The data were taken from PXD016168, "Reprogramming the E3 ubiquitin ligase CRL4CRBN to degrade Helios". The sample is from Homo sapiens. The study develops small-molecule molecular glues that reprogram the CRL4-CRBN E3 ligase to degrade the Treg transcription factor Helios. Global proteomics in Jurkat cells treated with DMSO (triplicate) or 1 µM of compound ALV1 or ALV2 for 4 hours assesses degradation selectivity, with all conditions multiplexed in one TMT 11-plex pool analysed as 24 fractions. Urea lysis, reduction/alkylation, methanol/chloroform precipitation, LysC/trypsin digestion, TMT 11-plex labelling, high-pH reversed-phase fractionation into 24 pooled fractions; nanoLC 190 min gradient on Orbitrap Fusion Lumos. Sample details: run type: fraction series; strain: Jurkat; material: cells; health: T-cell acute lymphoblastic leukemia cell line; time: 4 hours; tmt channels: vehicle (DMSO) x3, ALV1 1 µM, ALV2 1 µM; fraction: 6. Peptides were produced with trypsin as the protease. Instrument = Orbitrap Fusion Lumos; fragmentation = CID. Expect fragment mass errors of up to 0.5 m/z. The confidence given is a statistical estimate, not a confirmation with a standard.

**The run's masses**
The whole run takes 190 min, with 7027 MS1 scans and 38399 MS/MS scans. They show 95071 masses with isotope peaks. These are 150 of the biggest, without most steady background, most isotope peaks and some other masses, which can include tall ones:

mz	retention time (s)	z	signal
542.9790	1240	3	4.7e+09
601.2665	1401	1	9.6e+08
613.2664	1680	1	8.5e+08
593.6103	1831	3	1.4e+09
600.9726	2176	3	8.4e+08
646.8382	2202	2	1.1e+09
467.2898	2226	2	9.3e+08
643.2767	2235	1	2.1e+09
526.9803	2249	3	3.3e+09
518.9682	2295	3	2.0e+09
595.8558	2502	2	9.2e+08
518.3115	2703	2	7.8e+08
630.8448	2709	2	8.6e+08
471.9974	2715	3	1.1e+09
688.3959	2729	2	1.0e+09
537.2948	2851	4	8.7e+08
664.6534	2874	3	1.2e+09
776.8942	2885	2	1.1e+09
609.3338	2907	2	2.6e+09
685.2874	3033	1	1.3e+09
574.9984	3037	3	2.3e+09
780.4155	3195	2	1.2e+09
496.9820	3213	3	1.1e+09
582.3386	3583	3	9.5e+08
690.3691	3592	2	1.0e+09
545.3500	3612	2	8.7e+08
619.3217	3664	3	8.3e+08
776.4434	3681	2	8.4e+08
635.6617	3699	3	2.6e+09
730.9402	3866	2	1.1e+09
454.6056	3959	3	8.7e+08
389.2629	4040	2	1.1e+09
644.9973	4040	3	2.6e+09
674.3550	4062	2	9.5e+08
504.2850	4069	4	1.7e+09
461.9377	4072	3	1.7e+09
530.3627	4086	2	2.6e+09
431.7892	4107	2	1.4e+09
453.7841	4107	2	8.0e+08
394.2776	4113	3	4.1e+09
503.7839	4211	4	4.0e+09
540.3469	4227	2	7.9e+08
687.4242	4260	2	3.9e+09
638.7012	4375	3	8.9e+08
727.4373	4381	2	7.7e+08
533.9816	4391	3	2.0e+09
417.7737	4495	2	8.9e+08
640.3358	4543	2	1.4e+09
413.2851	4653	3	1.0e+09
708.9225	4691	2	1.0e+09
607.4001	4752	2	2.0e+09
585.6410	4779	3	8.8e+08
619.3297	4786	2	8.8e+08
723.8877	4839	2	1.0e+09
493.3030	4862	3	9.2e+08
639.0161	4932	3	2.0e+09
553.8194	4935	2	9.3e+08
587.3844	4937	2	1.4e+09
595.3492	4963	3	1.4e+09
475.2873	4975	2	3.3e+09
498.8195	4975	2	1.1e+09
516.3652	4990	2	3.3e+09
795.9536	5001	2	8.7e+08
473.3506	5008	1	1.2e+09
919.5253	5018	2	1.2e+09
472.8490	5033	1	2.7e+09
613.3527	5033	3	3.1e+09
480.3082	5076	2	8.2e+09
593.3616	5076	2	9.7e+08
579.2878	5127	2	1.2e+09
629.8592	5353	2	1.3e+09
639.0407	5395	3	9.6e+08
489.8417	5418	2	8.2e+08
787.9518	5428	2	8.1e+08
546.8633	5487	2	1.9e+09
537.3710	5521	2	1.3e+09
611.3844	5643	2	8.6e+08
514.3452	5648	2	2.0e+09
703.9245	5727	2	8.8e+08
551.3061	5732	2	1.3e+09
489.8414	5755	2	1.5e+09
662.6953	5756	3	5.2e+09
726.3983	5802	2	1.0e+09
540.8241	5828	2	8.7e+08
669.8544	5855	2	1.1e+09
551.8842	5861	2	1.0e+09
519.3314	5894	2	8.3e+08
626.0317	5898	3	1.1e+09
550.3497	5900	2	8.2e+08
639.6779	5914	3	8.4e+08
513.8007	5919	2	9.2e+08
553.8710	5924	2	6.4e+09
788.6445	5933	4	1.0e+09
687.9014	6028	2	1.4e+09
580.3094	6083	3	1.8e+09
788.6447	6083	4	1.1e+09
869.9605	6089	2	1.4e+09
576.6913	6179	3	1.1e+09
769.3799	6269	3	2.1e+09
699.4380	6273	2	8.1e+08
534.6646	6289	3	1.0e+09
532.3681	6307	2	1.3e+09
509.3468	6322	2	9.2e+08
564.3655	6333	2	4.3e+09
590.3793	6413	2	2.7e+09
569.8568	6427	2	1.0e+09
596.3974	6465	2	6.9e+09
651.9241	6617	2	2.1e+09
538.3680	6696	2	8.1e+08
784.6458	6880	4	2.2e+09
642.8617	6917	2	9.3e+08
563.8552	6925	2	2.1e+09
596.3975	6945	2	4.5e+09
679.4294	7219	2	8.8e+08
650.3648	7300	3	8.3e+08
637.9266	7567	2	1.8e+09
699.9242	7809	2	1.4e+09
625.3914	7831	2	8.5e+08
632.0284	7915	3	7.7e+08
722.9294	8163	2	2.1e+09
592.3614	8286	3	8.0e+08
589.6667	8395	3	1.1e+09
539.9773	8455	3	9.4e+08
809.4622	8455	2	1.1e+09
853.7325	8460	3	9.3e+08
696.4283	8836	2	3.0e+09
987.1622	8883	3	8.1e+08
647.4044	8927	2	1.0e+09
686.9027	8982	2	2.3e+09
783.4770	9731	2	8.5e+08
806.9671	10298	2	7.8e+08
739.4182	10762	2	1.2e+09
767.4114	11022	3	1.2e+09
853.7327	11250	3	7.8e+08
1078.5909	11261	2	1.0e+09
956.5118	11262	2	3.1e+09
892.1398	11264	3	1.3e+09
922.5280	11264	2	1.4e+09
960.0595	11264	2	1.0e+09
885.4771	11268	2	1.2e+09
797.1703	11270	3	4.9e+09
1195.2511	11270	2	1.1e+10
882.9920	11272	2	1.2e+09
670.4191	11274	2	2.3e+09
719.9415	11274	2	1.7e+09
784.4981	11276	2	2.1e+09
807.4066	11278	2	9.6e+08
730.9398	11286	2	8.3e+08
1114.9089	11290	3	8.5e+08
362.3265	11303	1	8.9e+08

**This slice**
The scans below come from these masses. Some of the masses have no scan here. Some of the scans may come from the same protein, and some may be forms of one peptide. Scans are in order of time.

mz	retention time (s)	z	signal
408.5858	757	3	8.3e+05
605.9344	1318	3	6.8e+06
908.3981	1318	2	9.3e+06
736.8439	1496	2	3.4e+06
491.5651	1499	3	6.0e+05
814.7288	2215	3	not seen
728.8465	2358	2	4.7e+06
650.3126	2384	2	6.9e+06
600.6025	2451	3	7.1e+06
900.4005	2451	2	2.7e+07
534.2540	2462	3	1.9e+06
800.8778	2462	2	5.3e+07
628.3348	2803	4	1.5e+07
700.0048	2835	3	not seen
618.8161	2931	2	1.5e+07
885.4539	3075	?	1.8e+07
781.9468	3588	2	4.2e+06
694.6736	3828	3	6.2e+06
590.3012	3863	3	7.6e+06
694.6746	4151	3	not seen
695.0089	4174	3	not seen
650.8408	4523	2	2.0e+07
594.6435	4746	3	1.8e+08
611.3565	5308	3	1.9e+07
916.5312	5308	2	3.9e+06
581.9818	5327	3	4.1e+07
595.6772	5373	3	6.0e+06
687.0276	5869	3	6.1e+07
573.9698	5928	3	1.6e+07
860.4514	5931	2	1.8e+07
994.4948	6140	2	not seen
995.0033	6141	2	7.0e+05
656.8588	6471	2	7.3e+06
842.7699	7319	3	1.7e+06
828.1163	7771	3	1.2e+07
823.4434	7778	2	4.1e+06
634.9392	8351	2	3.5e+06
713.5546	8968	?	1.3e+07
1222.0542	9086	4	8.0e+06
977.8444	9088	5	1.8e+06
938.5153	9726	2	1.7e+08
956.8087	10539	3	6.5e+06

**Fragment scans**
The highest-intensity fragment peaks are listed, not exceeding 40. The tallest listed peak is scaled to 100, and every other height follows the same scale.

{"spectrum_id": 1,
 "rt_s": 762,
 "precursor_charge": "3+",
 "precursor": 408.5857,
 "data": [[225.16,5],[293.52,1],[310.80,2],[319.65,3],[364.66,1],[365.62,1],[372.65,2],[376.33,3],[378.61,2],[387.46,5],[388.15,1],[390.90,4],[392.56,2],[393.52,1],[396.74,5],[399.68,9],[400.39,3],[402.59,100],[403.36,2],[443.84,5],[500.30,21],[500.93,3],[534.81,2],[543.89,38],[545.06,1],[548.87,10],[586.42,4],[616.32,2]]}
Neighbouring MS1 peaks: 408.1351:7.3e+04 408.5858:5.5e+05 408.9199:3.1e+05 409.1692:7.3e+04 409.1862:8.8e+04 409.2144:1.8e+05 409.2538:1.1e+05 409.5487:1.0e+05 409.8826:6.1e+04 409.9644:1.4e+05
Interpreted peaks: none
First choice: unknown

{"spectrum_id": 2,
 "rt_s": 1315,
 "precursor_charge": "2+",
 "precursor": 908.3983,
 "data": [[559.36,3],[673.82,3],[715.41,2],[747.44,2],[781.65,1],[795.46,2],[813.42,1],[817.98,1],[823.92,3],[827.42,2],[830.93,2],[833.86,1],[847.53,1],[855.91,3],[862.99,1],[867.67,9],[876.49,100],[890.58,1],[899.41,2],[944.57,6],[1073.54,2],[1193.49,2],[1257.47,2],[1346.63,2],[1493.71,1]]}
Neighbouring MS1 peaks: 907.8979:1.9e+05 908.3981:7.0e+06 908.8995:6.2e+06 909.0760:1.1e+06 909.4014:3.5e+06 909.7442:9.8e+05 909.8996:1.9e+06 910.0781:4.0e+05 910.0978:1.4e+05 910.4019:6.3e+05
Interpreted peaks: y10 = 1257.47; b3 +[+229.1629]-SLE = 559.36; b6 +NRD = 944.57; b7 +E = 1073.54; b9 +C[+57.0215]L = 1346.63; b9^2 = 673.82; b10 +M[+15.9949] = 1493.71; b10^2 = 747.44; b12^2 +C[+57.0215]G = 855.91
First choice: [+229.1629]-SLENRDEC[+57.0215]LM[+15.9949]C[+57.0215]GS, probability 99%
From: Ribonucleoside-diphosphate reductase large subunit (RRM1, P23921)

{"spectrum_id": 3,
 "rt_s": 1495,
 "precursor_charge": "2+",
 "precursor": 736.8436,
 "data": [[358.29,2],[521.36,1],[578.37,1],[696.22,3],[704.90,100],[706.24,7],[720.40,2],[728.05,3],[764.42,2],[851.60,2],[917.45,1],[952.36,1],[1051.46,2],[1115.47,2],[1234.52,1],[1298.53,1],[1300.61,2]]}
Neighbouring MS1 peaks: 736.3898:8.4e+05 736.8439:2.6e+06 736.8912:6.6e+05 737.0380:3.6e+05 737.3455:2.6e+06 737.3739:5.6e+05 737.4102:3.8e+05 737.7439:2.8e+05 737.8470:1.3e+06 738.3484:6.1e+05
Interpreted peaks: y9 = 1115.47; b1 +[+229.1629]-Q = 358.29; b2 +Y = 521.36; b3 +G = 578.37; b4 +W = 764.42; b9 = 1298.53; p-H2O^2 = 728.05
First choice: [+229.1629]-QYGWSGNM[+15.9949]ER, probability 90%
From: Endoplasmin (HSP90B1, P14625) (or a close relative)

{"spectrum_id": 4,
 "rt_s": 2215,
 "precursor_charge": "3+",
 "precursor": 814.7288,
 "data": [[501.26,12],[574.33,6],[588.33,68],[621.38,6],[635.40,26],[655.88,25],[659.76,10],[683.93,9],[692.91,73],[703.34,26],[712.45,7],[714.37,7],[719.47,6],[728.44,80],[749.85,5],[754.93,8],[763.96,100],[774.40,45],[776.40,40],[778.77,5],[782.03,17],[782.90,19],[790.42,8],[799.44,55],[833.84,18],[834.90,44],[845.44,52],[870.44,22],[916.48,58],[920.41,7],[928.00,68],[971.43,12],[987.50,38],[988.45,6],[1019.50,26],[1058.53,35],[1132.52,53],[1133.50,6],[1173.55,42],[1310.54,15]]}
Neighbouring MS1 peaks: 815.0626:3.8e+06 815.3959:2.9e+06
Interpreted peaks: y5 = 501.26; y6 +S = 588.33; y7 +D = 703.34; y8 +A = 774.40; y9 +A = 845.44; y10 +A = 916.48; y11 +A = 987.50; y12 +A = 1058.53; y13 +D = 1173.55; y14 +H = 1310.54; y14^2 = 655.88; y15^2 +L = 712.45; y18^2 +GSV = 833.84; b3 +[+229.1629]-SEQ = 574.33; b5 +SN[+0.9840] = 776.40; b7 +GS = 920.41; b8 +V = 1019.50; b9 +L = 1132.52; b10^2 +H = 635.40; b11^2 +D = 692.91; b12^2 +A = 728.44; b13^2 +A = 763.96; b14^2 +A = 799.44; b15^2 +A = 834.90; b16^2 +A = 870.44; b17^2 +D = 928.00; b18^2 +S = 971.43; b11-H2O^2 = 683.93; b12-H2O^2 = 719.47; b13-H2O^2 = 754.93; b14-H2O^2 = 790.42; y11 M+1 = 988.45; b9 M+1 = 1133.50
First choice: [+229.1629]-SEQSN[+0.9840]GSVLHDAAAAADSPAGTR, probability 95%
From: Junctophilin-1 (JPH1, Q9HDC5)

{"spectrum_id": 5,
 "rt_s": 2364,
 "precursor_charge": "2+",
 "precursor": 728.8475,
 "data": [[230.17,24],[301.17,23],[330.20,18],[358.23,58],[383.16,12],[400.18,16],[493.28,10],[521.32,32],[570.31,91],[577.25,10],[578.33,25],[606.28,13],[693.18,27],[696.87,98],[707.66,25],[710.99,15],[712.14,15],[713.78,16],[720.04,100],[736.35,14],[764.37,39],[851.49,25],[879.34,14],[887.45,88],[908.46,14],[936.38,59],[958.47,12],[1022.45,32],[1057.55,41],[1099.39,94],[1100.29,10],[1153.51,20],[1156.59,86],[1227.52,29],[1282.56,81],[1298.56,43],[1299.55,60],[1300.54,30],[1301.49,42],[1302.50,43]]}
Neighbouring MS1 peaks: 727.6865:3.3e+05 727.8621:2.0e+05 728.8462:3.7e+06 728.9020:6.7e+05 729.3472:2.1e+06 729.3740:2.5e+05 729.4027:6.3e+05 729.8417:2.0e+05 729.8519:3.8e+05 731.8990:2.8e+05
Against scan 3, this peptide measures about 15.99 Da lighter. Shared peaks include that scan's b1, b2, b3 and b4. Moved by the same mass: scan 3's b9 to 1282.56, y9 to 1099.39.
Interpreted peaks: y5 = 606.28; y6 +S = 693.18; y7 +W = 879.34; y8 +G = 936.38; y9 +Y = 1099.39; b1 +[+229.1629]-Q = 358.23; b2 +Y = 521.32; b3 +G = 578.33; b4 +W = 764.37; b5 +S = 851.49; b6 +G = 908.46; b7 +N = 1022.45; b8 +M = 1153.51; b9 +E = 1282.56; a1 = 330.20; a2 = 493.28; a4 = 736.35; p-H2O^2 = 720.04; y9 M+1 = 1100.29
First choice: [+229.1629]-QYGWSGNMER, probability 99%
From: Endoplasmin (HSP90B1, P14625) (or a close relative)

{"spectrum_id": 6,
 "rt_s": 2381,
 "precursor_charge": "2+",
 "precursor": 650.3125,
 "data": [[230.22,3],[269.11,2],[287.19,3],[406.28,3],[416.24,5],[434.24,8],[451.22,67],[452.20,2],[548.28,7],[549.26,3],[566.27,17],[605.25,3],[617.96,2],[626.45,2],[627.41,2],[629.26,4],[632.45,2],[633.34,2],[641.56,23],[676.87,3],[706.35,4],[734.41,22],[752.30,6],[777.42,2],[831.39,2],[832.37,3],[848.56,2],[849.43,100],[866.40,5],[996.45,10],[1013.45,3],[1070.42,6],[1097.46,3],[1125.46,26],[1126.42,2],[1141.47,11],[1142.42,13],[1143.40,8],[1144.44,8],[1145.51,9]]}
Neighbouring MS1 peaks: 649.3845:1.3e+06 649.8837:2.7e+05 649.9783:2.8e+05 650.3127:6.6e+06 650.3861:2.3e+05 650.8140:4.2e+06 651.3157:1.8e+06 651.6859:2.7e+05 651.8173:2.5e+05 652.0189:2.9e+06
Interpreted peaks: y3 +FER = 451.22; y4 +D = 566.27; y6 +GE = 752.30; y7 +N = 866.40; y8 +F = 1013.45; b1 +[+229.1629]-G = 287.19; b4 +FNG = 605.25; b5 +E = 734.41; b6 +D = 849.43; b7 +F = 996.45; b8 +E = 1125.46; b2-H2O = 416.24; b6-H2O = 831.39; b6-NH3 = 832.37; a2 = 406.28; a5 = 706.35; a8 = 1097.46; p-H2O^2 = 641.56; y3 M+1 = 452.20; b8 M+1 = 1126.42
First choice: [+229.1629]-GFNGEDFER, probability 99%
From: Consortin (CNST, Q6PJW8)

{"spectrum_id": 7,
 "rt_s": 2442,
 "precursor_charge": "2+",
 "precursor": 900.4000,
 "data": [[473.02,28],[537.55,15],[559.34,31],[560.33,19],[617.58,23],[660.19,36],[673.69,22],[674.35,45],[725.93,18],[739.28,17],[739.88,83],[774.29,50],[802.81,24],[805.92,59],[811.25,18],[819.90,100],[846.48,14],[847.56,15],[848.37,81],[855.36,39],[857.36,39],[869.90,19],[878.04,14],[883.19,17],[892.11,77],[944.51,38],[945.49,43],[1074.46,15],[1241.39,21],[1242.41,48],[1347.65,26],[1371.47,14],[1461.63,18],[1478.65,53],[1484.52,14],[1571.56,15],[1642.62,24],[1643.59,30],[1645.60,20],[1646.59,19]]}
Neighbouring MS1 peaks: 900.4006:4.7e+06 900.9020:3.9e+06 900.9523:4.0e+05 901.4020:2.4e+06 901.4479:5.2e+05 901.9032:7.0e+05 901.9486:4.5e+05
Relative to scan 2, the neutral mass is about 16.00 Da lighter. Shared peaks include that scan's b3 and b6. Shifted by that mass, divided by the ion's charge: that scan's b10^2 to 739.28, y10 to 1241.39.
Interpreted peaks: y10 = 1241.39; b3 +[+229.1629]-SLE = 559.34; b6 +NRD = 944.51; b6^2 = 473.02; b7^2 +E = 537.55; b8^2 +C[+57.0215] = 617.58; b10^2 +LM = 739.28
First choice: [+229.1629]-SLENRDEC[+57.0215]LMC[+57.0215]GS, probability 99%
From: Ribonucleoside-diphosphate reductase large subunit (RRM1, P23921)

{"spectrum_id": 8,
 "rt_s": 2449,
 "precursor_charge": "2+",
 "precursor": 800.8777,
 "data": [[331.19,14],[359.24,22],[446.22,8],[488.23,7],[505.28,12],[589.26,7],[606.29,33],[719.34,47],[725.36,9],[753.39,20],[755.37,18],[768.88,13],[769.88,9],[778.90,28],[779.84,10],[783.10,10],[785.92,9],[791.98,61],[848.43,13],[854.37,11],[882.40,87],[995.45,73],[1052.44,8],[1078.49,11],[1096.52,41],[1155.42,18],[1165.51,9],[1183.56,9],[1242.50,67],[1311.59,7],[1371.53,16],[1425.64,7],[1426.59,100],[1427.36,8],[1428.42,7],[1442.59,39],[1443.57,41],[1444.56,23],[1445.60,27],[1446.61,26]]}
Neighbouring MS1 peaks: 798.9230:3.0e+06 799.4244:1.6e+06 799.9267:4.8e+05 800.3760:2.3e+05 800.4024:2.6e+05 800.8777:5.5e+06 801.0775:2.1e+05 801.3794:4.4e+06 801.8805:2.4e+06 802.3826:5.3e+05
Interpreted peaks: y4 = 505.28; y6 +LT = 719.34; y7 +E = 848.43; y8 +F = 995.45; y9 +C[+57.0215] = 1155.42; y10 +S = 1242.50; b1 +[+229.1629]-E = 359.24; b2 +S = 446.22; b4 +C[+57.0215]F = 753.39; b5 +E = 882.40; b7 +LT = 1096.52; b8 +S = 1183.56; b9 +Q = 1311.59; b10 +D = 1426.59; y4-NH3 = 488.23; b7-H2O = 1078.49; b8-H2O = 1165.51; a1 = 331.19; a4 = 725.36; a5 = 854.37; y5 or b3 = 606.29; p-H2O^2 = 791.98
First choice: [+229.1629]-ESC[+57.0215]FELTSQDR, probability 99%
From: Src kinase-associated phosphoprotein 1 (SKAP1, Q86WV1)

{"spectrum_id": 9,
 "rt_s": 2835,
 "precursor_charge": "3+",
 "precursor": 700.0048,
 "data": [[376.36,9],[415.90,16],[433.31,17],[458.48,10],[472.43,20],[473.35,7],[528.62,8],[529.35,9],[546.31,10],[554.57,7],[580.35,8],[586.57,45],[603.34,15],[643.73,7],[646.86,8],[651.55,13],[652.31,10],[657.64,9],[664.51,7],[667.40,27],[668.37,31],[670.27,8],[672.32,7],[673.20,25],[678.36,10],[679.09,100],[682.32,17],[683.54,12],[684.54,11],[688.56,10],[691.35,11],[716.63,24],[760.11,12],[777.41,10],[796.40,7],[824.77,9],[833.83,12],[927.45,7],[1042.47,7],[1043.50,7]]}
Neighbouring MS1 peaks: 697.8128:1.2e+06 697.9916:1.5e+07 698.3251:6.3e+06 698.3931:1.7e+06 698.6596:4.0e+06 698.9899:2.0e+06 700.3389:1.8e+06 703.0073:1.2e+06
Interpreted peaks: y1 +K[+229.1629] = 376.36; y2 +G = 433.31; y3 +M[+15.9949] = 580.35; y4 +S = 667.40; y5 +E = 796.40; y6 +M = 927.45; y7 +D = 1042.47; b3 +[+229.1629]-NSD = 546.31; b5^2 +M[+15.9949]H = 415.90; b6^2 +L = 472.43; b8^2 +LD = 586.57; b10^2 +ME = 716.63; b11^2 +S = 760.11
First choice: [+229.1629]-NSDM[+15.9949]HLLDMESM[+15.9949]GK[+229.1629], probability 99%
From: Rab GTPase-activating protein 1-like (RABGAP1L, Q5R372)

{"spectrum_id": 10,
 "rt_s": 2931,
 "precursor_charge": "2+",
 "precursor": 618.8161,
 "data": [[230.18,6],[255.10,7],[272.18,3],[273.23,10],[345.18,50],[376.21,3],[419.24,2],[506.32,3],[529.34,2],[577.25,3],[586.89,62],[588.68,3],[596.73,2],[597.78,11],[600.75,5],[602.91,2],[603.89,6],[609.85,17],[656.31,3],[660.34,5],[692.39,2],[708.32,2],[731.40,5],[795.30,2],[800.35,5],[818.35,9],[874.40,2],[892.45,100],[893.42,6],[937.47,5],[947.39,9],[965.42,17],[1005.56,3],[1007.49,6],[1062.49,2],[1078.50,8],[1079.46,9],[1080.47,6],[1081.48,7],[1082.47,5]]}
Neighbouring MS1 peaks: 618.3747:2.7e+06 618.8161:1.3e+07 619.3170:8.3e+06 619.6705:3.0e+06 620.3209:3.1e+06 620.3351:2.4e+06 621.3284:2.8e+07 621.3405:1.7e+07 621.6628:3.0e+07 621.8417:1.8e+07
Interpreted peaks: y2 +PR = 272.18; y3 +F = 419.24; y4 +S = 506.32; y5 +A = 577.25; y6 +M = 708.32; y8 +PS = 892.45; b1 +[+229.1629]-D = 345.18; b3 +PS = 529.34; b4 +M = 660.34; b5 +A = 731.40; b6 +S = 818.35; b7 +F = 965.42; b8 +P = 1062.49; y2-NH3 = 255.10; y8-H2O = 874.40; b6-H2O = 800.35; b7-H2O = 947.39; a7 = 937.47; p-H2O^2 = 609.85; y8 M+1 = 893.42
First choice: [+229.1629]-DPSMASFPR, probability 99%
From: Decreased expression in renal and prostate cancer protein (DERPC, P0CG12)

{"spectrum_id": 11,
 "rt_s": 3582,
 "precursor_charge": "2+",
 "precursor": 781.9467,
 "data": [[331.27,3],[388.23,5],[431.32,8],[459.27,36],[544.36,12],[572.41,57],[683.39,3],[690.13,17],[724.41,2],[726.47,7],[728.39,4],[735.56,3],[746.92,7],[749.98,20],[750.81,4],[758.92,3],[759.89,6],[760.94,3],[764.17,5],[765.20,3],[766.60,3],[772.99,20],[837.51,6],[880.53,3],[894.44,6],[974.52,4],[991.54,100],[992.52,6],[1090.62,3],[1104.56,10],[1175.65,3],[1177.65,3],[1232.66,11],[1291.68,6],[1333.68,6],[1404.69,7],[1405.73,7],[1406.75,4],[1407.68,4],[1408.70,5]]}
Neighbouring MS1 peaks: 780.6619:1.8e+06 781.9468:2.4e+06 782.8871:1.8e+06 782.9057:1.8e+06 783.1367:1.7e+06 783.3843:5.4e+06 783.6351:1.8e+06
Interpreted peaks: y6 = 683.39; y8 +PG = 837.51; y9 +G = 894.44; y10 +P = 991.54; y11 +L = 1104.56; y12 +A = 1175.65; y13 +G = 1232.66; b1 +[+229.1629]-T = 331.27; b2 +G = 388.23; b3 +A = 459.27; b4 +L = 572.41; b6 +PG = 726.47; b8 +PG = 880.53; b10 +PL = 1090.62; b11 +S = 1177.65; b12 +N = 1291.68; y10-NH3 = 974.52; a3 = 431.32; a4 = 544.36; p-H2O^2 = 772.99; y10 M+1 = 992.52
First choice: [+229.1629]-TGALPGPGPLSNPR, probability 99%
From: Decreased expression in renal and prostate cancer protein (DERPC, P0CG12)

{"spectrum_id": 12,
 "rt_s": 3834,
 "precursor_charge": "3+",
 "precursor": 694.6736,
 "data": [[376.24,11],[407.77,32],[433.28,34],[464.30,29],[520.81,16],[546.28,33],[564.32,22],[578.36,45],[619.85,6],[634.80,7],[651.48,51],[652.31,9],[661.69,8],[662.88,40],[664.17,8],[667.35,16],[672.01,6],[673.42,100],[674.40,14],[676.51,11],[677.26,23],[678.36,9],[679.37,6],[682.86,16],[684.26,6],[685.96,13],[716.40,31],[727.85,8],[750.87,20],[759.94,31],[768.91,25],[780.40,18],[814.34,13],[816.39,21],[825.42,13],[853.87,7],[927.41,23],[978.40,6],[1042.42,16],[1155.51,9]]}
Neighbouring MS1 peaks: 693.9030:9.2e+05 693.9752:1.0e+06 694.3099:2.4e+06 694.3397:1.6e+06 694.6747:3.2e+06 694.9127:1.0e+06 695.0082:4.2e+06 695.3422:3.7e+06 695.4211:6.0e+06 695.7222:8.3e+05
Against scan 9, the neutral mass is about 15.99 Da lighter. Recurring here: scan 9's b3, b10^2, b11^2, y1, y2 and y7. Moved by the same mass, divided by the ion's charge: scan 9's b5^2 to 407.77, y3 to 564.32, y4 to 651.48, y5 to 780.40.
Interpreted peaks: y1 +K[+229.1629] = 376.24; y2 +G = 433.28; y3 +M = 564.32; y4 +S = 651.48; y5 +E = 780.40; y7 +DM[+15.9949] = 1042.42; y9^2 +LL = 634.80; y11^2 +MH = 768.91; b3 +[+229.1629]-NSD = 546.28; b4 +M = 677.26; b5 +H = 814.34; b5^2 = 407.77; b7^2 +LL = 520.81; b10^2 +DM[+15.9949]E = 716.40; b11^2 +S = 759.94; b12^2 +M = 825.42; b13^2 +G = 853.87; b11-H2O^2 = 750.87; b12-H2O^2 = 816.39; b6^2 or y6^2 = 464.30; y8^2 or b8^2 = 578.36; y6 or b6 = 927.41; y8 or b8 = 1155.51; y4 M+1 = 652.31; b4 M+1 = 678.36
First choice: [+229.1629]-NSDMHLLDM[+15.9949]ESMGK[+229.1629], probability 99%
From: Rab GTPase-activating protein 1-like (RABGAP1L, Q5R372)

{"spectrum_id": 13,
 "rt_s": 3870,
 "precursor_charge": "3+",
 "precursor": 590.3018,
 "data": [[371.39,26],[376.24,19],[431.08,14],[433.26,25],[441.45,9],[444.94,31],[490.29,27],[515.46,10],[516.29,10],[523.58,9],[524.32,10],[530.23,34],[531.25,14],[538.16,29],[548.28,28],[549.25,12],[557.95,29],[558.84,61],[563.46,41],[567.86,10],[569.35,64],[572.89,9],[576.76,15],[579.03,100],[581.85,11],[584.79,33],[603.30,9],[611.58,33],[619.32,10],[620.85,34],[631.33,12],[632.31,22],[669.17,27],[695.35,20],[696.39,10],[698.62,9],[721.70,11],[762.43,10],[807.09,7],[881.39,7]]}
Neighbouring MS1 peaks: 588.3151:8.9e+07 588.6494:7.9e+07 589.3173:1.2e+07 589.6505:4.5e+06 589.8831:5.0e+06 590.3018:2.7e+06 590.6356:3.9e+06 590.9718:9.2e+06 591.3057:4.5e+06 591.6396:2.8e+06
Interpreted peaks: y1 +K[+229.1629] = 376.24; y2 +G = 433.26; y3 +D = 548.28; y4 +M[+15.9949] = 695.35; y5 +W = 881.39; y5^2 = 441.45; b2 +[+229.1629]-YH = 530.23; b4^2 +PN = 371.39; b5^2 +F = 444.94; b7^2 +WM[+15.9949] = 611.58; y3 M+1 = 549.25; y4 M+1 = 696.39
First choice: [+229.1629]-YHPNFWM[+15.9949]DGK[+229.1629], probability 99%
From: Tyrosine-protein kinase ITK/TSK (ITK, Q08881)

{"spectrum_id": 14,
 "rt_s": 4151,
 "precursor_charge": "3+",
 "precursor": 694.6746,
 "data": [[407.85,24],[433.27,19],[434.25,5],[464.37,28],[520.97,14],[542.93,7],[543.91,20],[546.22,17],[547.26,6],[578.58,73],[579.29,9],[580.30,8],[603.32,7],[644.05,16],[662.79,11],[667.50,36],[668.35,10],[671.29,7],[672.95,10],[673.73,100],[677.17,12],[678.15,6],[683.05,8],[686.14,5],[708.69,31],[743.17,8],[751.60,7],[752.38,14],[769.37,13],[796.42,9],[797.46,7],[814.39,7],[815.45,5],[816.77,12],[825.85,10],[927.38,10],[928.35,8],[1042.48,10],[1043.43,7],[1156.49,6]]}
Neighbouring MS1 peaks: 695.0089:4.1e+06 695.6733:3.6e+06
Same precursor as scan 12, but 5 min later. A modification may sit on another residue here, which would move the fragments between the two sites. Recurring here: that scan's b4, b5, b5^2, b7^2, b12^2, y2, y7 and y11^2.
Interpreted peaks: y2 +GK[+229.1629] = 433.27; y3 +M[+15.9949] = 580.30; y4 +S = 667.50; y5 +E = 796.42; y7 +DM = 1042.48; y11^2 = 769.37; b3 +[+229.1629]-NSD = 546.22; b4 +M = 677.17; b5 +H = 814.39; b5^2 = 407.85; b7^2 +LL = 520.97; b9^2 +DM = 644.05; b10^2 +E = 708.69; b12^2 +SM[+15.9949] = 825.85; b6^2 or y6^2 = 464.37; y8^2 or b8^2 = 578.58; b12-NH3^2 or b12-H2O^2 = 816.77; y6 or b6 = 927.38; y2 M+1 = 434.25; b3 M+1 = 547.26; y4 M+1 = 668.35; b4 M+1 = 678.15; y7 M+1 = 1043.43
First choice: [+229.1629]-NSDMHLLDMESM[+15.9949]GK[+229.1629], probability 99%
From: Rab GTPase-activating protein 1-like (RABGAP1L, Q5R372)

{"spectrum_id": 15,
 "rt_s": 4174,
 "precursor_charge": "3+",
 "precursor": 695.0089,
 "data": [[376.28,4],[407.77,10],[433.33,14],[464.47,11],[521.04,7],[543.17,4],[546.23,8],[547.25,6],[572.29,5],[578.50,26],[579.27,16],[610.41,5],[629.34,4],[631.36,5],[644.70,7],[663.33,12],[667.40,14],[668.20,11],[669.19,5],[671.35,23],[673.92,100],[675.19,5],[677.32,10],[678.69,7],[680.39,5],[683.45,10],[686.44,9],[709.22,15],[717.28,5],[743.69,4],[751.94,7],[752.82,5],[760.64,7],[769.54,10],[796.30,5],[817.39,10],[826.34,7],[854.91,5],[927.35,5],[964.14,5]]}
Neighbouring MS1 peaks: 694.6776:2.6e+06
Interpreted peaks: y1 +K[+229.1629] = 376.28; y2 +G = 433.33; y4 +SM[+15.9949] = 667.40; y12^2 = 826.34; b3 +[+229.1629]-NSD = 546.23; b4 +M = 677.32; b5^2 +H = 407.77; b7^2 +LL = 521.04; b11^2 = 751.94; b6^2 or y6^2 = 464.47; y8^2 or b8^2 = 578.50
First choice: [+229.1629]-NSDMHLLDMESM[+15.9949]GK[+229.1629] isolated at M+1, probability 98%
From: Rab GTPase-activating protein 1-like (RABGAP1L, Q5R372)

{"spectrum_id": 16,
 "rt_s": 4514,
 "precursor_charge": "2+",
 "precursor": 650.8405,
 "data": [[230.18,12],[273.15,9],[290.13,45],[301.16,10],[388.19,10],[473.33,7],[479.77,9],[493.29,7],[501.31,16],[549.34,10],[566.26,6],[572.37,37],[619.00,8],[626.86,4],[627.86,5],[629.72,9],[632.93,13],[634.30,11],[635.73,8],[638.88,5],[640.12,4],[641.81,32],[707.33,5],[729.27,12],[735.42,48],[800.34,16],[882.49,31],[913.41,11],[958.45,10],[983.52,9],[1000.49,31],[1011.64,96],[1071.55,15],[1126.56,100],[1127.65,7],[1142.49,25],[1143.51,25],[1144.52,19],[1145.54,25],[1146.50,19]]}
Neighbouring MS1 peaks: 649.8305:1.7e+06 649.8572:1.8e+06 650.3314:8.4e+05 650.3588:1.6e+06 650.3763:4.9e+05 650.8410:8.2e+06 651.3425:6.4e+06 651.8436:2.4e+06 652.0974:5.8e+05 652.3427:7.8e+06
Interpreted peaks: y2 +DR = 290.13; y4 +FE = 566.26; y5 +Y = 729.27; y6 +A = 800.34; y7 +L = 913.41; y8 +S = 1000.49; b1 +[+229.1629]-A = 301.16; b2 +S = 388.19; b3 +L = 501.31; b4 +A = 572.37; b5 +Y = 735.42; b6 +F = 882.49; b7 +E = 1011.64; b8 +D = 1126.56; a3 = 473.33; a5 = 707.33; a1 or y2-NH3 = 273.15; a7 or y8-NH3 = 983.52; p-H2O^2 = 641.81; b8 M+1 = 1127.65
First choice: [+229.1629]-ASLAYFEDR, probability 99%
From: Tyrosine-protein kinase ITK/TSK (ITK, Q08881)

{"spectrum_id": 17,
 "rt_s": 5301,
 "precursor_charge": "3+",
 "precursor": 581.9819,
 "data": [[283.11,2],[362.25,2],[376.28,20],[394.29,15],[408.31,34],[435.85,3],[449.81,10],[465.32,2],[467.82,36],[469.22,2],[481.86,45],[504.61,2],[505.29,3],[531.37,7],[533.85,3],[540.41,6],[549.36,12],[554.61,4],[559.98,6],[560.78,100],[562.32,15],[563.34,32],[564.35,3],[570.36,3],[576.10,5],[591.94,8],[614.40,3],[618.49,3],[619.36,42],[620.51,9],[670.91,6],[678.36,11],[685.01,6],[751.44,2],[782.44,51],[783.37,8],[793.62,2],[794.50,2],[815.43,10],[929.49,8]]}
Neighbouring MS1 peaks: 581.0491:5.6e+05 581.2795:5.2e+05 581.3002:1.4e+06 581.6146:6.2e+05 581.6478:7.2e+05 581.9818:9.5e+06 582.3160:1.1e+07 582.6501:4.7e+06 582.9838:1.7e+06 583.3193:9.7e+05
Interpreted peaks: y1 +K[+229.1629] = 376.28; y2 +W = 562.32; y3 +G = 619.36; y4 +Y = 782.44; y5 +F = 929.49; y5^2 = 465.32; y6^2 +H = 533.85; y9^3 +TSM[+15.9949] = 467.82; b3 +[+229.1629]-LTS = 531.37; b4 +M[+15.9949] = 678.36; b5 +H = 815.43; b5^2 = 408.31; b6^2 +F = 481.86; b7^2 +Y = 563.34; b8^2 +G = 591.94; b9^2 +W = 685.01; y3 M+1 = 620.51; y4 M+1 = 783.37
First choice: [+229.1629]-LTSM[+15.9949]HFYGWK[+229.1629], probability 99%
From: Ribonucleoside-diphosphate reductase large subunit (RRM1, P23921)

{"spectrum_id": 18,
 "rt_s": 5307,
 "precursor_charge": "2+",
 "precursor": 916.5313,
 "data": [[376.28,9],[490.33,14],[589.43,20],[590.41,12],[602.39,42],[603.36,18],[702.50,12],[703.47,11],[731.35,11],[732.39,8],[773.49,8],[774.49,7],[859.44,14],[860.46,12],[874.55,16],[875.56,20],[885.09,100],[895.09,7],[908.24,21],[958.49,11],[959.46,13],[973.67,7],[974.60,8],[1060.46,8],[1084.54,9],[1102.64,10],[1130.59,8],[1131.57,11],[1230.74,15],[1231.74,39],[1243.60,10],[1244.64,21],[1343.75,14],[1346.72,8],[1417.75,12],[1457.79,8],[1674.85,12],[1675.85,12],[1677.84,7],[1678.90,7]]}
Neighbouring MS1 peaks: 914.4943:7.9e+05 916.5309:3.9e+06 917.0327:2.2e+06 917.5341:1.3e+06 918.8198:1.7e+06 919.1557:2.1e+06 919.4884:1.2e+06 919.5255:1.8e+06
Interpreted peaks: y1 +K[+229.1629] = 376.28; y2 +N = 490.33; y3 +V = 589.43; y4 +I = 702.50; y5 +A = 773.49; y6 +T = 874.55; y7 +V = 973.67; y9 +EQ = 1230.74; b4 = 602.39; b5 +E = 731.35; b6 +Q = 859.44; b7 +V = 958.49; b9 +TA = 1130.59; b10 +I = 1243.60; a9 = 1102.64; b4 M+1 = 603.36
First choice: [+229.1629]-SVADEQVTAIVNK[+229.1629], probability 99%
From: Junctophilin-1 (JPH1, Q9HDC5)

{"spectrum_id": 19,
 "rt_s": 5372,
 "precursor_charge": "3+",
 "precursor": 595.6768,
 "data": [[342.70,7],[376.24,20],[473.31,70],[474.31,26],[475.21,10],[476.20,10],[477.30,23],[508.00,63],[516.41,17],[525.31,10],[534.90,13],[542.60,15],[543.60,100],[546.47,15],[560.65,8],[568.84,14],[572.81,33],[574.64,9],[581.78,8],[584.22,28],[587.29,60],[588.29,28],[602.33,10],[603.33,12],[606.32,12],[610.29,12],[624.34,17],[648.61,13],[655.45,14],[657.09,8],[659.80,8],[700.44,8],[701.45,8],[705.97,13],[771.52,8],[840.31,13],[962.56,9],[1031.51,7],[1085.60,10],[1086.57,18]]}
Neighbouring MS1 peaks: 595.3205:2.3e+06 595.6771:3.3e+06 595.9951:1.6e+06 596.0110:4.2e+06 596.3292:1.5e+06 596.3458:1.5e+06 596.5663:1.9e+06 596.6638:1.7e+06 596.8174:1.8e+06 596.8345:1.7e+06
Interpreted peaks: y1 +K[+229.1629] = 376.24; y2 +P = 473.31; y4 +IN[+0.9840] = 701.45; y7^2 +NQA = 508.00; y8 +A = 1085.60; y8^2 = 543.60; b4 = 700.44; b5 +A = 771.52; b10^2 = 657.09; y2 M+1 = 474.31
First choice: [+229.1629]-VLEEANQAIN[+0.9840]PK[+229.1629], probability 35%
From: Probable ATP-dependent RNA helicase DDX17 (DDX17, Q92841), if the peptide is right

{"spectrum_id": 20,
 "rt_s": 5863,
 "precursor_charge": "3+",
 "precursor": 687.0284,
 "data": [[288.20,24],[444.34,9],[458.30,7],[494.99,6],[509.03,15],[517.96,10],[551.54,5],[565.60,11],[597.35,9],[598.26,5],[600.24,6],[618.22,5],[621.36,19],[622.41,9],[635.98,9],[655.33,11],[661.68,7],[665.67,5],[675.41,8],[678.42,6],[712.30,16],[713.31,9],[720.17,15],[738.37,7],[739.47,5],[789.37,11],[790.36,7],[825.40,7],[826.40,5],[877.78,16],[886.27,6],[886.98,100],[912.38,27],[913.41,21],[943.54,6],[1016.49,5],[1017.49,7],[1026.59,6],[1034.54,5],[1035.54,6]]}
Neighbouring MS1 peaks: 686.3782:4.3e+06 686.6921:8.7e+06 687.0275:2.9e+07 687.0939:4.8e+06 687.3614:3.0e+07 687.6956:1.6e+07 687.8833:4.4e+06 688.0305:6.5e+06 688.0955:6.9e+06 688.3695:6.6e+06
Interpreted peaks: y2 +IR = 288.20; y5 +GHD = 597.35; y6 +D = 712.30; y7 +L = 825.40; y8 +S = 912.38; y12^2 = 635.98; y14^2 +PA = 720.17; b3 +[+229.1629]-LYD = 621.36; b5 +PA = 789.37; b8 +SGT = 1034.54; b8^2 = 517.96; b8-H2O = 1016.49; b8-H2O^2 = 509.03; b3 M+1 = 622.41; y6 M+1 = 713.31; b5 M+1 = 790.36; y7 M+1 = 826.40
First choice: [+229.1629]-LYDPASGTISLDGHDIR, probability 99%
From: ATP-binding cassette sub-family B member 10, mitochondrial (ABCB10, Q9NRK6)

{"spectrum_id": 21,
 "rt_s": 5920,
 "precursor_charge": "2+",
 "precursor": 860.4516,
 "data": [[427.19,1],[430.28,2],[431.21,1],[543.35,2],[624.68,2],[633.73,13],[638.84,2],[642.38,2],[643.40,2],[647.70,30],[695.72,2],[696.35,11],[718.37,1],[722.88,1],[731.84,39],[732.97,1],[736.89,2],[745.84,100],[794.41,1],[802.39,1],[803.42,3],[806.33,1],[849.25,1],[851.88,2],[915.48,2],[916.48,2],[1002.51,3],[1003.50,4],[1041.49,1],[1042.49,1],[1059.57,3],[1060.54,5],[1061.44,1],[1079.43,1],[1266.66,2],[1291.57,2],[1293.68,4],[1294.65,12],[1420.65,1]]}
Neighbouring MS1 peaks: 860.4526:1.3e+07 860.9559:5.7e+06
Interpreted peaks: y4 = 427.19; b2 +[+229.1629]-AE = 430.28; b3 +L = 543.35; b4 +V = 642.38; b6 +C[+57.0215]L = 915.48; b7 +S = 1002.51; b8 +G = 1059.57; b10 +PH = 1293.68; b10^2 = 647.70; b11^2 +P = 696.35; b12^2 +V = 745.84; y10-H2O = 1060.54; y10-H2O M+1 = 1061.44
First choice: [+229.1629]-AELVC[+57.0215]LSGPHPVPD, probability 99%
From: Esterase OVCA2 (OVCA2, Q8WZ82)

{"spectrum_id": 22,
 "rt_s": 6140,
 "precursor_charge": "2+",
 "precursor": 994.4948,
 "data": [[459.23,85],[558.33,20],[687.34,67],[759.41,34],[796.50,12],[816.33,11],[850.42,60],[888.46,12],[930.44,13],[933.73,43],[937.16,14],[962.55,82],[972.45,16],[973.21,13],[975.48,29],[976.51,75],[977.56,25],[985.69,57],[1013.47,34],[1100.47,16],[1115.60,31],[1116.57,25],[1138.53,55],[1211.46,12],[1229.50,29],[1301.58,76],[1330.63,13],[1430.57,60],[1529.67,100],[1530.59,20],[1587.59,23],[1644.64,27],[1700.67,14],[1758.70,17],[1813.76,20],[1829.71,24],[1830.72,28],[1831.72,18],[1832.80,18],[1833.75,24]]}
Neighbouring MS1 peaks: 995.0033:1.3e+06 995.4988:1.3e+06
Interpreted peaks: y6 = 759.41; y7 +E = 888.46; y8 +S = 975.48; y9 +Y = 1138.53; y10 +Y = 1301.58; y11 +E = 1430.57; y12 +V = 1529.67; y13 +D = 1644.64; b2 +[+229.1629]-ND = 459.23; b3 +V = 558.33; b4 +E = 687.34; b5 +Y = 850.42; b6 +Y = 1013.47; b7 +S = 1100.47; b8 +E = 1229.50; b9 +T = 1330.63; b11 +QE = 1587.59; b12 +L = 1700.67; b13 +L = 1813.76; b8-H2O = 1211.46; p-H2O^2 = 985.69; y12 M+1 = 1530.59
First choice: [+229.1629]-NDVEYYSETQELLR, probability 99%
From: Ubiquitin carboxyl-terminal hydrolase CYLD (CYLD, Q9NQC7)

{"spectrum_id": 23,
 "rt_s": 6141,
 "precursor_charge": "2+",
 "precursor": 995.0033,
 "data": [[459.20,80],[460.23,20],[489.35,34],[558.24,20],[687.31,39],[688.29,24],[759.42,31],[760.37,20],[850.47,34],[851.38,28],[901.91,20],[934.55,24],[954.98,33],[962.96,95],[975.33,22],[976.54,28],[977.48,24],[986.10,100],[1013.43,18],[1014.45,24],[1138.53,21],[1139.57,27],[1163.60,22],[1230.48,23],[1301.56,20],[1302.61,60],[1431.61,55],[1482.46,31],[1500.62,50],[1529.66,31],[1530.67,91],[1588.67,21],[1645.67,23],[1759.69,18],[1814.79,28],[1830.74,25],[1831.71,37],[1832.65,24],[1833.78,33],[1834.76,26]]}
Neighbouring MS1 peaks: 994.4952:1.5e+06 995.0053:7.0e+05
Relative to scan 22, the neutral mass is about 1.02 Da heavier. Shared peaks include that scan's b2, b3, b4, b5 and b6.
Interpreted peaks: y6 = 760.37; y8 +SE = 976.54; y9 +Y = 1139.57; y10 +Y = 1302.61; y11 +E = 1431.61; y12 +V = 1530.67; y13 +D = 1645.67; b2 +[+229.1629]-ND = 459.20; b3 +V = 558.24; b4 +E = 687.31; b5 +Y = 850.47; b6 +Y = 1013.43; b11 = 1588.67; b13 +LL = 1814.79; p-H2O^2 = 986.10; b2 M+1 = 460.23
First choice: [+229.1629]-NDVEYYSETQ[+0.9840]ELLR, probability 60%
From: Ubiquitin carboxyl-terminal hydrolase CYLD (CYLD, Q9NQC7), if the peptide is right

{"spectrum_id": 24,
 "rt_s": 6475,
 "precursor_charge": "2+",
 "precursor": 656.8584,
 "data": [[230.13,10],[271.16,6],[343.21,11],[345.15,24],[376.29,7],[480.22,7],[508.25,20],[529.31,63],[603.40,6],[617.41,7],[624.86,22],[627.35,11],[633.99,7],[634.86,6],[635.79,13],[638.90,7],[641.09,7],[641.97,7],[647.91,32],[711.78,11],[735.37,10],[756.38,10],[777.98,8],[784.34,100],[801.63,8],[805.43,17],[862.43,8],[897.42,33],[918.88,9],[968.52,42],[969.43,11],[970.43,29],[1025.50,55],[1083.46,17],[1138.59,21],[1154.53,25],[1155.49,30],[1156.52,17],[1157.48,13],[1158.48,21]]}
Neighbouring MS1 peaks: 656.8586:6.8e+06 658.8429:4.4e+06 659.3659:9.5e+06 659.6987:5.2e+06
Interpreted peaks: y4 = 529.31; y6 +FE = 805.43; y7 +Y = 968.52; b1 +[+229.1629]-D = 345.15; b2 +Y = 508.25; b4 +FE = 784.34; b5 +I = 897.42; b6 +Q = 1025.50; b7 +I = 1138.59; y2-NH3 = 271.16; a2 = 480.22; a3 = 627.35; a4 = 756.38; p-H2O^2 = 647.91; y7 M+1 = 969.43
First choice: [+229.1629]-DYFEIQIR, probability 99%
From: E3 ubiquitin-protein ligase RNF14 (RNF14, Q9UBS8)

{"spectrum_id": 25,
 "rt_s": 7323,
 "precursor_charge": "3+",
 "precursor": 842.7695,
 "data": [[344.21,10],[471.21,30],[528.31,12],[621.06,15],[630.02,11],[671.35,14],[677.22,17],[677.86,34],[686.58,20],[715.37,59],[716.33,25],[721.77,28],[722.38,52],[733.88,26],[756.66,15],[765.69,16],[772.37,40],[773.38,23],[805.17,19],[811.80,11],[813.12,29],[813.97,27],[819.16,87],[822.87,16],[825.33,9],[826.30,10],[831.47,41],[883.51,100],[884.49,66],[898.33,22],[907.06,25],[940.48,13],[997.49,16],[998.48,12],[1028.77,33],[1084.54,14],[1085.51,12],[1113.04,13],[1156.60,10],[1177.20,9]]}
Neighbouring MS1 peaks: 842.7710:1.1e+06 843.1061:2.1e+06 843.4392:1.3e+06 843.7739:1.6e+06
Interpreted peaks: y5 = 471.21; y7 +PF = 715.37; y9 +PA = 883.51; y10 +N = 997.49; y11 +S = 1084.54; b1 +[+229.1629]-N = 344.21; b3 +PS = 528.31; b5 +PF = 772.37; b7 +PA = 940.48; b12^2 = 686.58; b13^2 +A = 721.77; b14^2 +S = 765.69; b15^2 +N = 822.87; b19^2 = 1028.77; b21^2 +PA = 1113.04; y7 M+1 = 716.33; b5 M+1 = 773.38; y9 M+1 = 884.49; y10 M+1 = 998.48; y11 M+1 = 1085.51
First choice: [+229.1629]-NPSPFPASSGSLASNPAPFPAGAR, probability 90%
From: Decreased expression in renal and prostate cancer protein (DERPC, P0CG12)

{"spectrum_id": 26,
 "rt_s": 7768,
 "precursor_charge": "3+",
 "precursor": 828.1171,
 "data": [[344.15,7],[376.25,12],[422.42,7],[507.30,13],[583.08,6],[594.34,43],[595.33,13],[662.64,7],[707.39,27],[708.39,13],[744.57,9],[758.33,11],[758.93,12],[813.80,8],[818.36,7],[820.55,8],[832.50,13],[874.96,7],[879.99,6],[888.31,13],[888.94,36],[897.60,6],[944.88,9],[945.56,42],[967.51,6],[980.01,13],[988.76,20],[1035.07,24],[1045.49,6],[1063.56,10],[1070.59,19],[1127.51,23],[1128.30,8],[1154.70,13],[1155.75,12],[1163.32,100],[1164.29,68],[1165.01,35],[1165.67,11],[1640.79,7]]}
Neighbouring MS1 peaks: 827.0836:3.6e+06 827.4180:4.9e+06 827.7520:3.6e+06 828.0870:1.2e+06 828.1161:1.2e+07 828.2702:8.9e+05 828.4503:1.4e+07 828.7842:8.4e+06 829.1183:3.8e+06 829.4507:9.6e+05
Interpreted peaks: y1 +K[+229.1629] = 376.25; y2 +M = 507.30; y3 +S = 594.34; y4 +L = 707.39; y6 +FL = 967.51; y7 +C[+57.0215] = 1127.51; b1 +[+229.1629]-N = 344.15; b6^2 = 422.42; b12^2 = 758.33; b14^2 +FL = 888.94; b15^2 +L = 944.88; b16^2 +S = 988.76; y5 or y12^2 = 820.55; y3 M+1 = 595.33; y4 M+1 = 708.39
First choice: [+229.1629]-NAGTNRPQLSSC[+57.0215]FLLSMK[+229.1629], probability 99%
From: Ribonucleoside-diphosphate reductase large subunit (RRM1, P23921)

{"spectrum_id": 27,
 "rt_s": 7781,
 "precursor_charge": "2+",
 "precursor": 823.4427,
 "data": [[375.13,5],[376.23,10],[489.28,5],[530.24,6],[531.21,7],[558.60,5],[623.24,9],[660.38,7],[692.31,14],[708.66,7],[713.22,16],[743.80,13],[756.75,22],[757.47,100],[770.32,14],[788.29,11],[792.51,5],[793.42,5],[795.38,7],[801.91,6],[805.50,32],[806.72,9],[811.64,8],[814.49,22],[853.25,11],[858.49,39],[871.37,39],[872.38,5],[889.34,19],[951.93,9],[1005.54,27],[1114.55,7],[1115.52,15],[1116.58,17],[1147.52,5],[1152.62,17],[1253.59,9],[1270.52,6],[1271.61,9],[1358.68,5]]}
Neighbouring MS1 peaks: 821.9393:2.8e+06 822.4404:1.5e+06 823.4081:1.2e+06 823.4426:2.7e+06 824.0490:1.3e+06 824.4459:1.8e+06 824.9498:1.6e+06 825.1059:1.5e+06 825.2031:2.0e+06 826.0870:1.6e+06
Interpreted peaks: y1 +K[+229.1629] = 376.23; y2 +L = 489.28; y4 +GN = 660.38; y5 +P = 757.47; y6 +T = 858.49; y7 +F = 1005.54; y8 +F = 1152.62; y12^2 = 795.38; b7 = 788.29; b8 +T = 889.34; b12 = 1270.52; b4-H2O = 375.13; b6-H2O = 623.24; b7-H2O = 770.32; b8-H2O = 871.37; y9 or b12-NH3 = 1253.59; p-H2O^2 = 814.49
First choice: GTAYTFFTPGNLK[+229.1629], probability 99%
From: Probable ATP-dependent RNA helicase DDX17 (DDX17, Q92841)

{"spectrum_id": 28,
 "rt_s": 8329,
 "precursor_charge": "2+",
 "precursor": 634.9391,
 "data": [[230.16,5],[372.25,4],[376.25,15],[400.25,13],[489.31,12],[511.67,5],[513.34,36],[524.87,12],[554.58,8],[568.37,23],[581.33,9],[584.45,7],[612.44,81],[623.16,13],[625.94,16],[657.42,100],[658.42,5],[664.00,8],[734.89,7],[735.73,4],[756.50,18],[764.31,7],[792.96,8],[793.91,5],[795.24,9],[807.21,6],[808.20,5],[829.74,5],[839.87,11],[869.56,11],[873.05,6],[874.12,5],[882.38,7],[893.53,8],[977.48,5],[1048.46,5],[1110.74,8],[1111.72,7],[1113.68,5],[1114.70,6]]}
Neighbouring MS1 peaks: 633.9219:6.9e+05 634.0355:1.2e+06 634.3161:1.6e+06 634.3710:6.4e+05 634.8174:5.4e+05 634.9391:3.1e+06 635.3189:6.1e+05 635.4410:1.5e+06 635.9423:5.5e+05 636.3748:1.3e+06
Interpreted peaks: y1 +K[+229.1629] = 376.25; y2 +L = 489.31; y4 +PA = 657.42; y5 +V = 756.50; y6 +L = 869.56; b2 +[+229.1629]-GL = 400.25; b3 +L = 513.34; b4 +V = 612.44; b7 +PAL = 893.53; a2 = 372.25; a4 = 584.45; p-H2O^2 = 625.94; y4 M+1 = 658.42
First choice: [+229.1629]-GLLVPALK[+229.1629], probability 85%
From: Son of sevenless homolog 1 (SOS1, Q07889)

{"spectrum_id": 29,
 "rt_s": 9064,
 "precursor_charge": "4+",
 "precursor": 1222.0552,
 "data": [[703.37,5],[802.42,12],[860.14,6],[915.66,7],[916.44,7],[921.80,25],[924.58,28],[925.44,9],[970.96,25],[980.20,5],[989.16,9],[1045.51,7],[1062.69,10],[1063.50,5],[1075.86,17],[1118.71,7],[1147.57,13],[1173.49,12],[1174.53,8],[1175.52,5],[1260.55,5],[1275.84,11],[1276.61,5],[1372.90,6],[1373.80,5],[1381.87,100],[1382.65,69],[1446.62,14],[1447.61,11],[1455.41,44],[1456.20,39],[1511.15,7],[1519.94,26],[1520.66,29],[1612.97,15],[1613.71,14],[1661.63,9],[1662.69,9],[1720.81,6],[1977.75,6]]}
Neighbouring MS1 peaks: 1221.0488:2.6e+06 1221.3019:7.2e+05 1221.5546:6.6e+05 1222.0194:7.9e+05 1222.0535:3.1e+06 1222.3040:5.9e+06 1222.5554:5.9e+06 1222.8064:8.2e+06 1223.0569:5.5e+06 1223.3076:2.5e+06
Interpreted peaks: y13^2 = 860.14; y20^2 = 1275.84; y22^2 +PD = 1381.87; y22^3 = 921.80; y25^2 +WEF = 1612.97; y25^3 = 1075.86; y27^3 +SQ = 1147.57; b3 +[+229.1629]-YFY = 703.37; b4 +V = 802.42; b5 +N = 916.44; b6 +E = 1045.51; b7 +Q = 1173.49; b8 +S = 1260.55; b10 +GE = 1446.62; b12 +SQ = 1661.63; b15^2 +WEF = 1062.69; y12-H2O = 1613.71; y14^2 or b13^2 = 924.58; y15^2 or b14^2 = 989.16; y23^2 or b22^2 = 1455.41; y24^2 or b23^2 = 1519.94; b7 M+1 = 1174.53; b10 M+1 = 1447.61; b12 M+1 = 1662.69
First choice: [+229.1629]-YFYVNEQSGESQWEFPDGEEEEEESQAQENRDETLAK[+229.1629], probability 90%
From: Formin-binding protein 4 (FNBP4, Q8N3X1)

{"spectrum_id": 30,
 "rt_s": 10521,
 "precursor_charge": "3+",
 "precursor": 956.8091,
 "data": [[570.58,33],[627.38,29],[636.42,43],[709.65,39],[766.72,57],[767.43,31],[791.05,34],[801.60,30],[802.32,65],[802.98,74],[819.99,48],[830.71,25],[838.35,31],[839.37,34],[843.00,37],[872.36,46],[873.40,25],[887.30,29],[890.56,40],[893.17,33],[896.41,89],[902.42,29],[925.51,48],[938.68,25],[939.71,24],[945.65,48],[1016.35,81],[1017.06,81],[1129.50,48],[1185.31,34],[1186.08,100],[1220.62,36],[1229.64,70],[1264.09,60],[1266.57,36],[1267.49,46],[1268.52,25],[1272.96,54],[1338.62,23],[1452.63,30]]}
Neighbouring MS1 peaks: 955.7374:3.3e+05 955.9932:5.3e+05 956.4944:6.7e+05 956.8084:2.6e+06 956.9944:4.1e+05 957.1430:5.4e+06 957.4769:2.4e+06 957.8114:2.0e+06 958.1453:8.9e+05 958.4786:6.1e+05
Interpreted peaks: y7 = 838.35; y11 = 1266.57; b5 = 872.36; b10^2 = 709.65; b11^2 +N = 766.72; b12^2 +A = 802.32; b13^2 +G = 830.71; b16^2 +TNR = 1016.35; b19^2 +PQL = 1185.31; a3 = 636.42; b5 M+1 = 873.40
First choice: [+229.1629]-WFTHASPTLFNAGTNRPQLSSC[+57.0215]F, probability 75%
From: Ribonucleoside-diphosphate reductase large subunit (RRM1, P23921), if the peptide is right

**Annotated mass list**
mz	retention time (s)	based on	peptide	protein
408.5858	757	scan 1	unknown	-
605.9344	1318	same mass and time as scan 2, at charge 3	[+229.1629]-SLENRDEC[+57.0215]LM[+15.9949]C[+57.0215]GS	RRM1
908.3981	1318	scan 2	[+229.1629]-SLENRDEC[+57.0215]LM[+15.9949]C[+57.0215]GS	RRM1
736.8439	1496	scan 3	[+229.1629]-QYGWSGNM[+15.9949]ER	HSP90B1 (or a close relative)
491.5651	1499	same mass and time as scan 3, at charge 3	[+229.1629]-QYGWSGNM[+15.9949]ER	HSP90B1 (or a close relative)
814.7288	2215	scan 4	[+229.1629]-SEQSN[+0.9840]GSVLHDAAAAADSPAGTR	JPH1
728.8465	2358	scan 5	[+229.1629]-QYGWSGNMER	HSP90B1 (or a close relative)
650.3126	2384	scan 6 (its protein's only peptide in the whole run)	[+229.1629]-GFNGEDFER	CNST (rests on one peptide)
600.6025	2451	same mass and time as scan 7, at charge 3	[+229.1629]-SLENRDEC[+57.0215]LMC[+57.0215]GS	RRM1
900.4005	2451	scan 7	[+229.1629]-SLENRDEC[+57.0215]LMC[+57.0215]GS	RRM1
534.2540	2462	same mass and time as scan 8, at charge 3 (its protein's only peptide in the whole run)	[+229.1629]-ESC[+57.0215]FELTSQDR	SKAP1 (rests on one peptide)
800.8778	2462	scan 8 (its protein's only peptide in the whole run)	[+229.1629]-ESC[+57.0215]FELTSQDR	SKAP1 (rests on one peptide)
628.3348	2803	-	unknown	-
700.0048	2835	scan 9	[+229.1629]-NSDM[+15.9949]HLLDMESM[+15.9949]GK[+229.1629]	RABGAP1L
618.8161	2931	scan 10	[+229.1629]-DPSMASFPR	DERPC
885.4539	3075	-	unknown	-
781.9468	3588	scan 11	[+229.1629]-TGALPGPGPLSNPR	DERPC
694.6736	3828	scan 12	[+229.1629]-NSDMHLLDM[+15.9949]ESMGK[+229.1629]	RABGAP1L
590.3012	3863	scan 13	[+229.1629]-YHPNFWM[+15.9949]DGK[+229.1629]	ITK
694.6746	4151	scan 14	[+229.1629]-NSDMHLLDMESM[+15.9949]GK[+229.1629]	RABGAP1L
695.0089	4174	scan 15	[+229.1629]-NSDMHLLDMESM[+15.9949]GK[+229.1629] isolated at M+1	RABGAP1L
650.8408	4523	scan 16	[+229.1629]-ASLAYFEDR	ITK
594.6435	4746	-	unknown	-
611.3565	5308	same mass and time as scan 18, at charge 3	[+229.1629]-SVADEQVTAIVNK[+229.1629]	JPH1
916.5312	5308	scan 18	[+229.1629]-SVADEQVTAIVNK[+229.1629]	JPH1
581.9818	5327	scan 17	[+229.1629]-LTSM[+15.9949]HFYGWK[+229.1629]	RRM1
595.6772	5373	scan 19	[+229.1629]-VLEEANQAIN[+0.9840]PK[+229.1629] (only a guess)	DDX17, if the peptide is right
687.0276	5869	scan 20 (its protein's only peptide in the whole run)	[+229.1629]-LYDPASGTISLDGHDIR	ABCB10 (rests on one peptide)
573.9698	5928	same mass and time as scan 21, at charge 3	[+229.1629]-AELVC[+57.0215]LSGPHPVPD	OVCA2
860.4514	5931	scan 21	[+229.1629]-AELVC[+57.0215]LSGPHPVPD	OVCA2
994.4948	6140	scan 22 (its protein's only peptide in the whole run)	[+229.1629]-NDVEYYSETQELLR	CYLD (rests on one peptide)
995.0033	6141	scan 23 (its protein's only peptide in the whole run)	[+229.1629]-NDVEYYSETQ[+0.9840]ELLR (uncertain)	CYLD, if the peptide is right (rests on one peptide)
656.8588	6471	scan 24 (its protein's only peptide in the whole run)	[+229.1629]-DYFEIQIR	RNF14 (rests on one peptide)
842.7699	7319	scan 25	[+229.1629]-NPSPFPASSGSLASNPAPFPAGAR	DERPC
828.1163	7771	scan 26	[+229.1629]-NAGTNRPQLSSC[+57.0215]FLLSMK[+229.1629]	RRM1
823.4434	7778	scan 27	GTAYTFFTPGNLK[+229.1629]	DDX17
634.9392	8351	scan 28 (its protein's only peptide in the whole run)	[+229.1629]-GLLVPALK[+229.1629]	SOS1 (rests on one peptide)
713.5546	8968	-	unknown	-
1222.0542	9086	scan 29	[+229.1629]-YFYVNEQSGESQWEFPDGEEEEEESQAQENRDETLAK[+229.1629]	FNBP4
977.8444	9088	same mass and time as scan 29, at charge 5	[+229.1629]-YFYVNEQSGESQWEFPDGEEEEEESQAQENRDETLAK[+229.1629]	FNBP4
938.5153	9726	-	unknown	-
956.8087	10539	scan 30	[+229.1629]-WFTHASPTLFNAGTNRPQLSSC[+57.0215]F (uncertain)	RRM1, if the peptide is right

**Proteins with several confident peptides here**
- Scans 2, 7, 17 and 26: 3 peptides of Ribonucleoside-diphosphate reductase large subunit (RRM1, P23921). These scans cover residues 207-224, 720-729 and 780-792 of its 792 residues. Scan 30 may belong here too.
- Scans 4 and 18: 2 peptides of Junctophilin-1 (JPH1, Q9HDC5). These scans cover residues 168-190 and 500-512 of its 661 residues.
- Scans 10, 11 and 25: 3 peptides of Decreased expression in renal and prostate cancer protein (DERPC, P0CG12). These scans cover residues 68-100 and 133-146 of its 524 residues.
- Scans 13 and 16: 2 peptides of Tyrosine-protein kinase ITK/TSK (ITK, Q08881). These scans cover residues 36-44 and 120-129 of its 620 residues.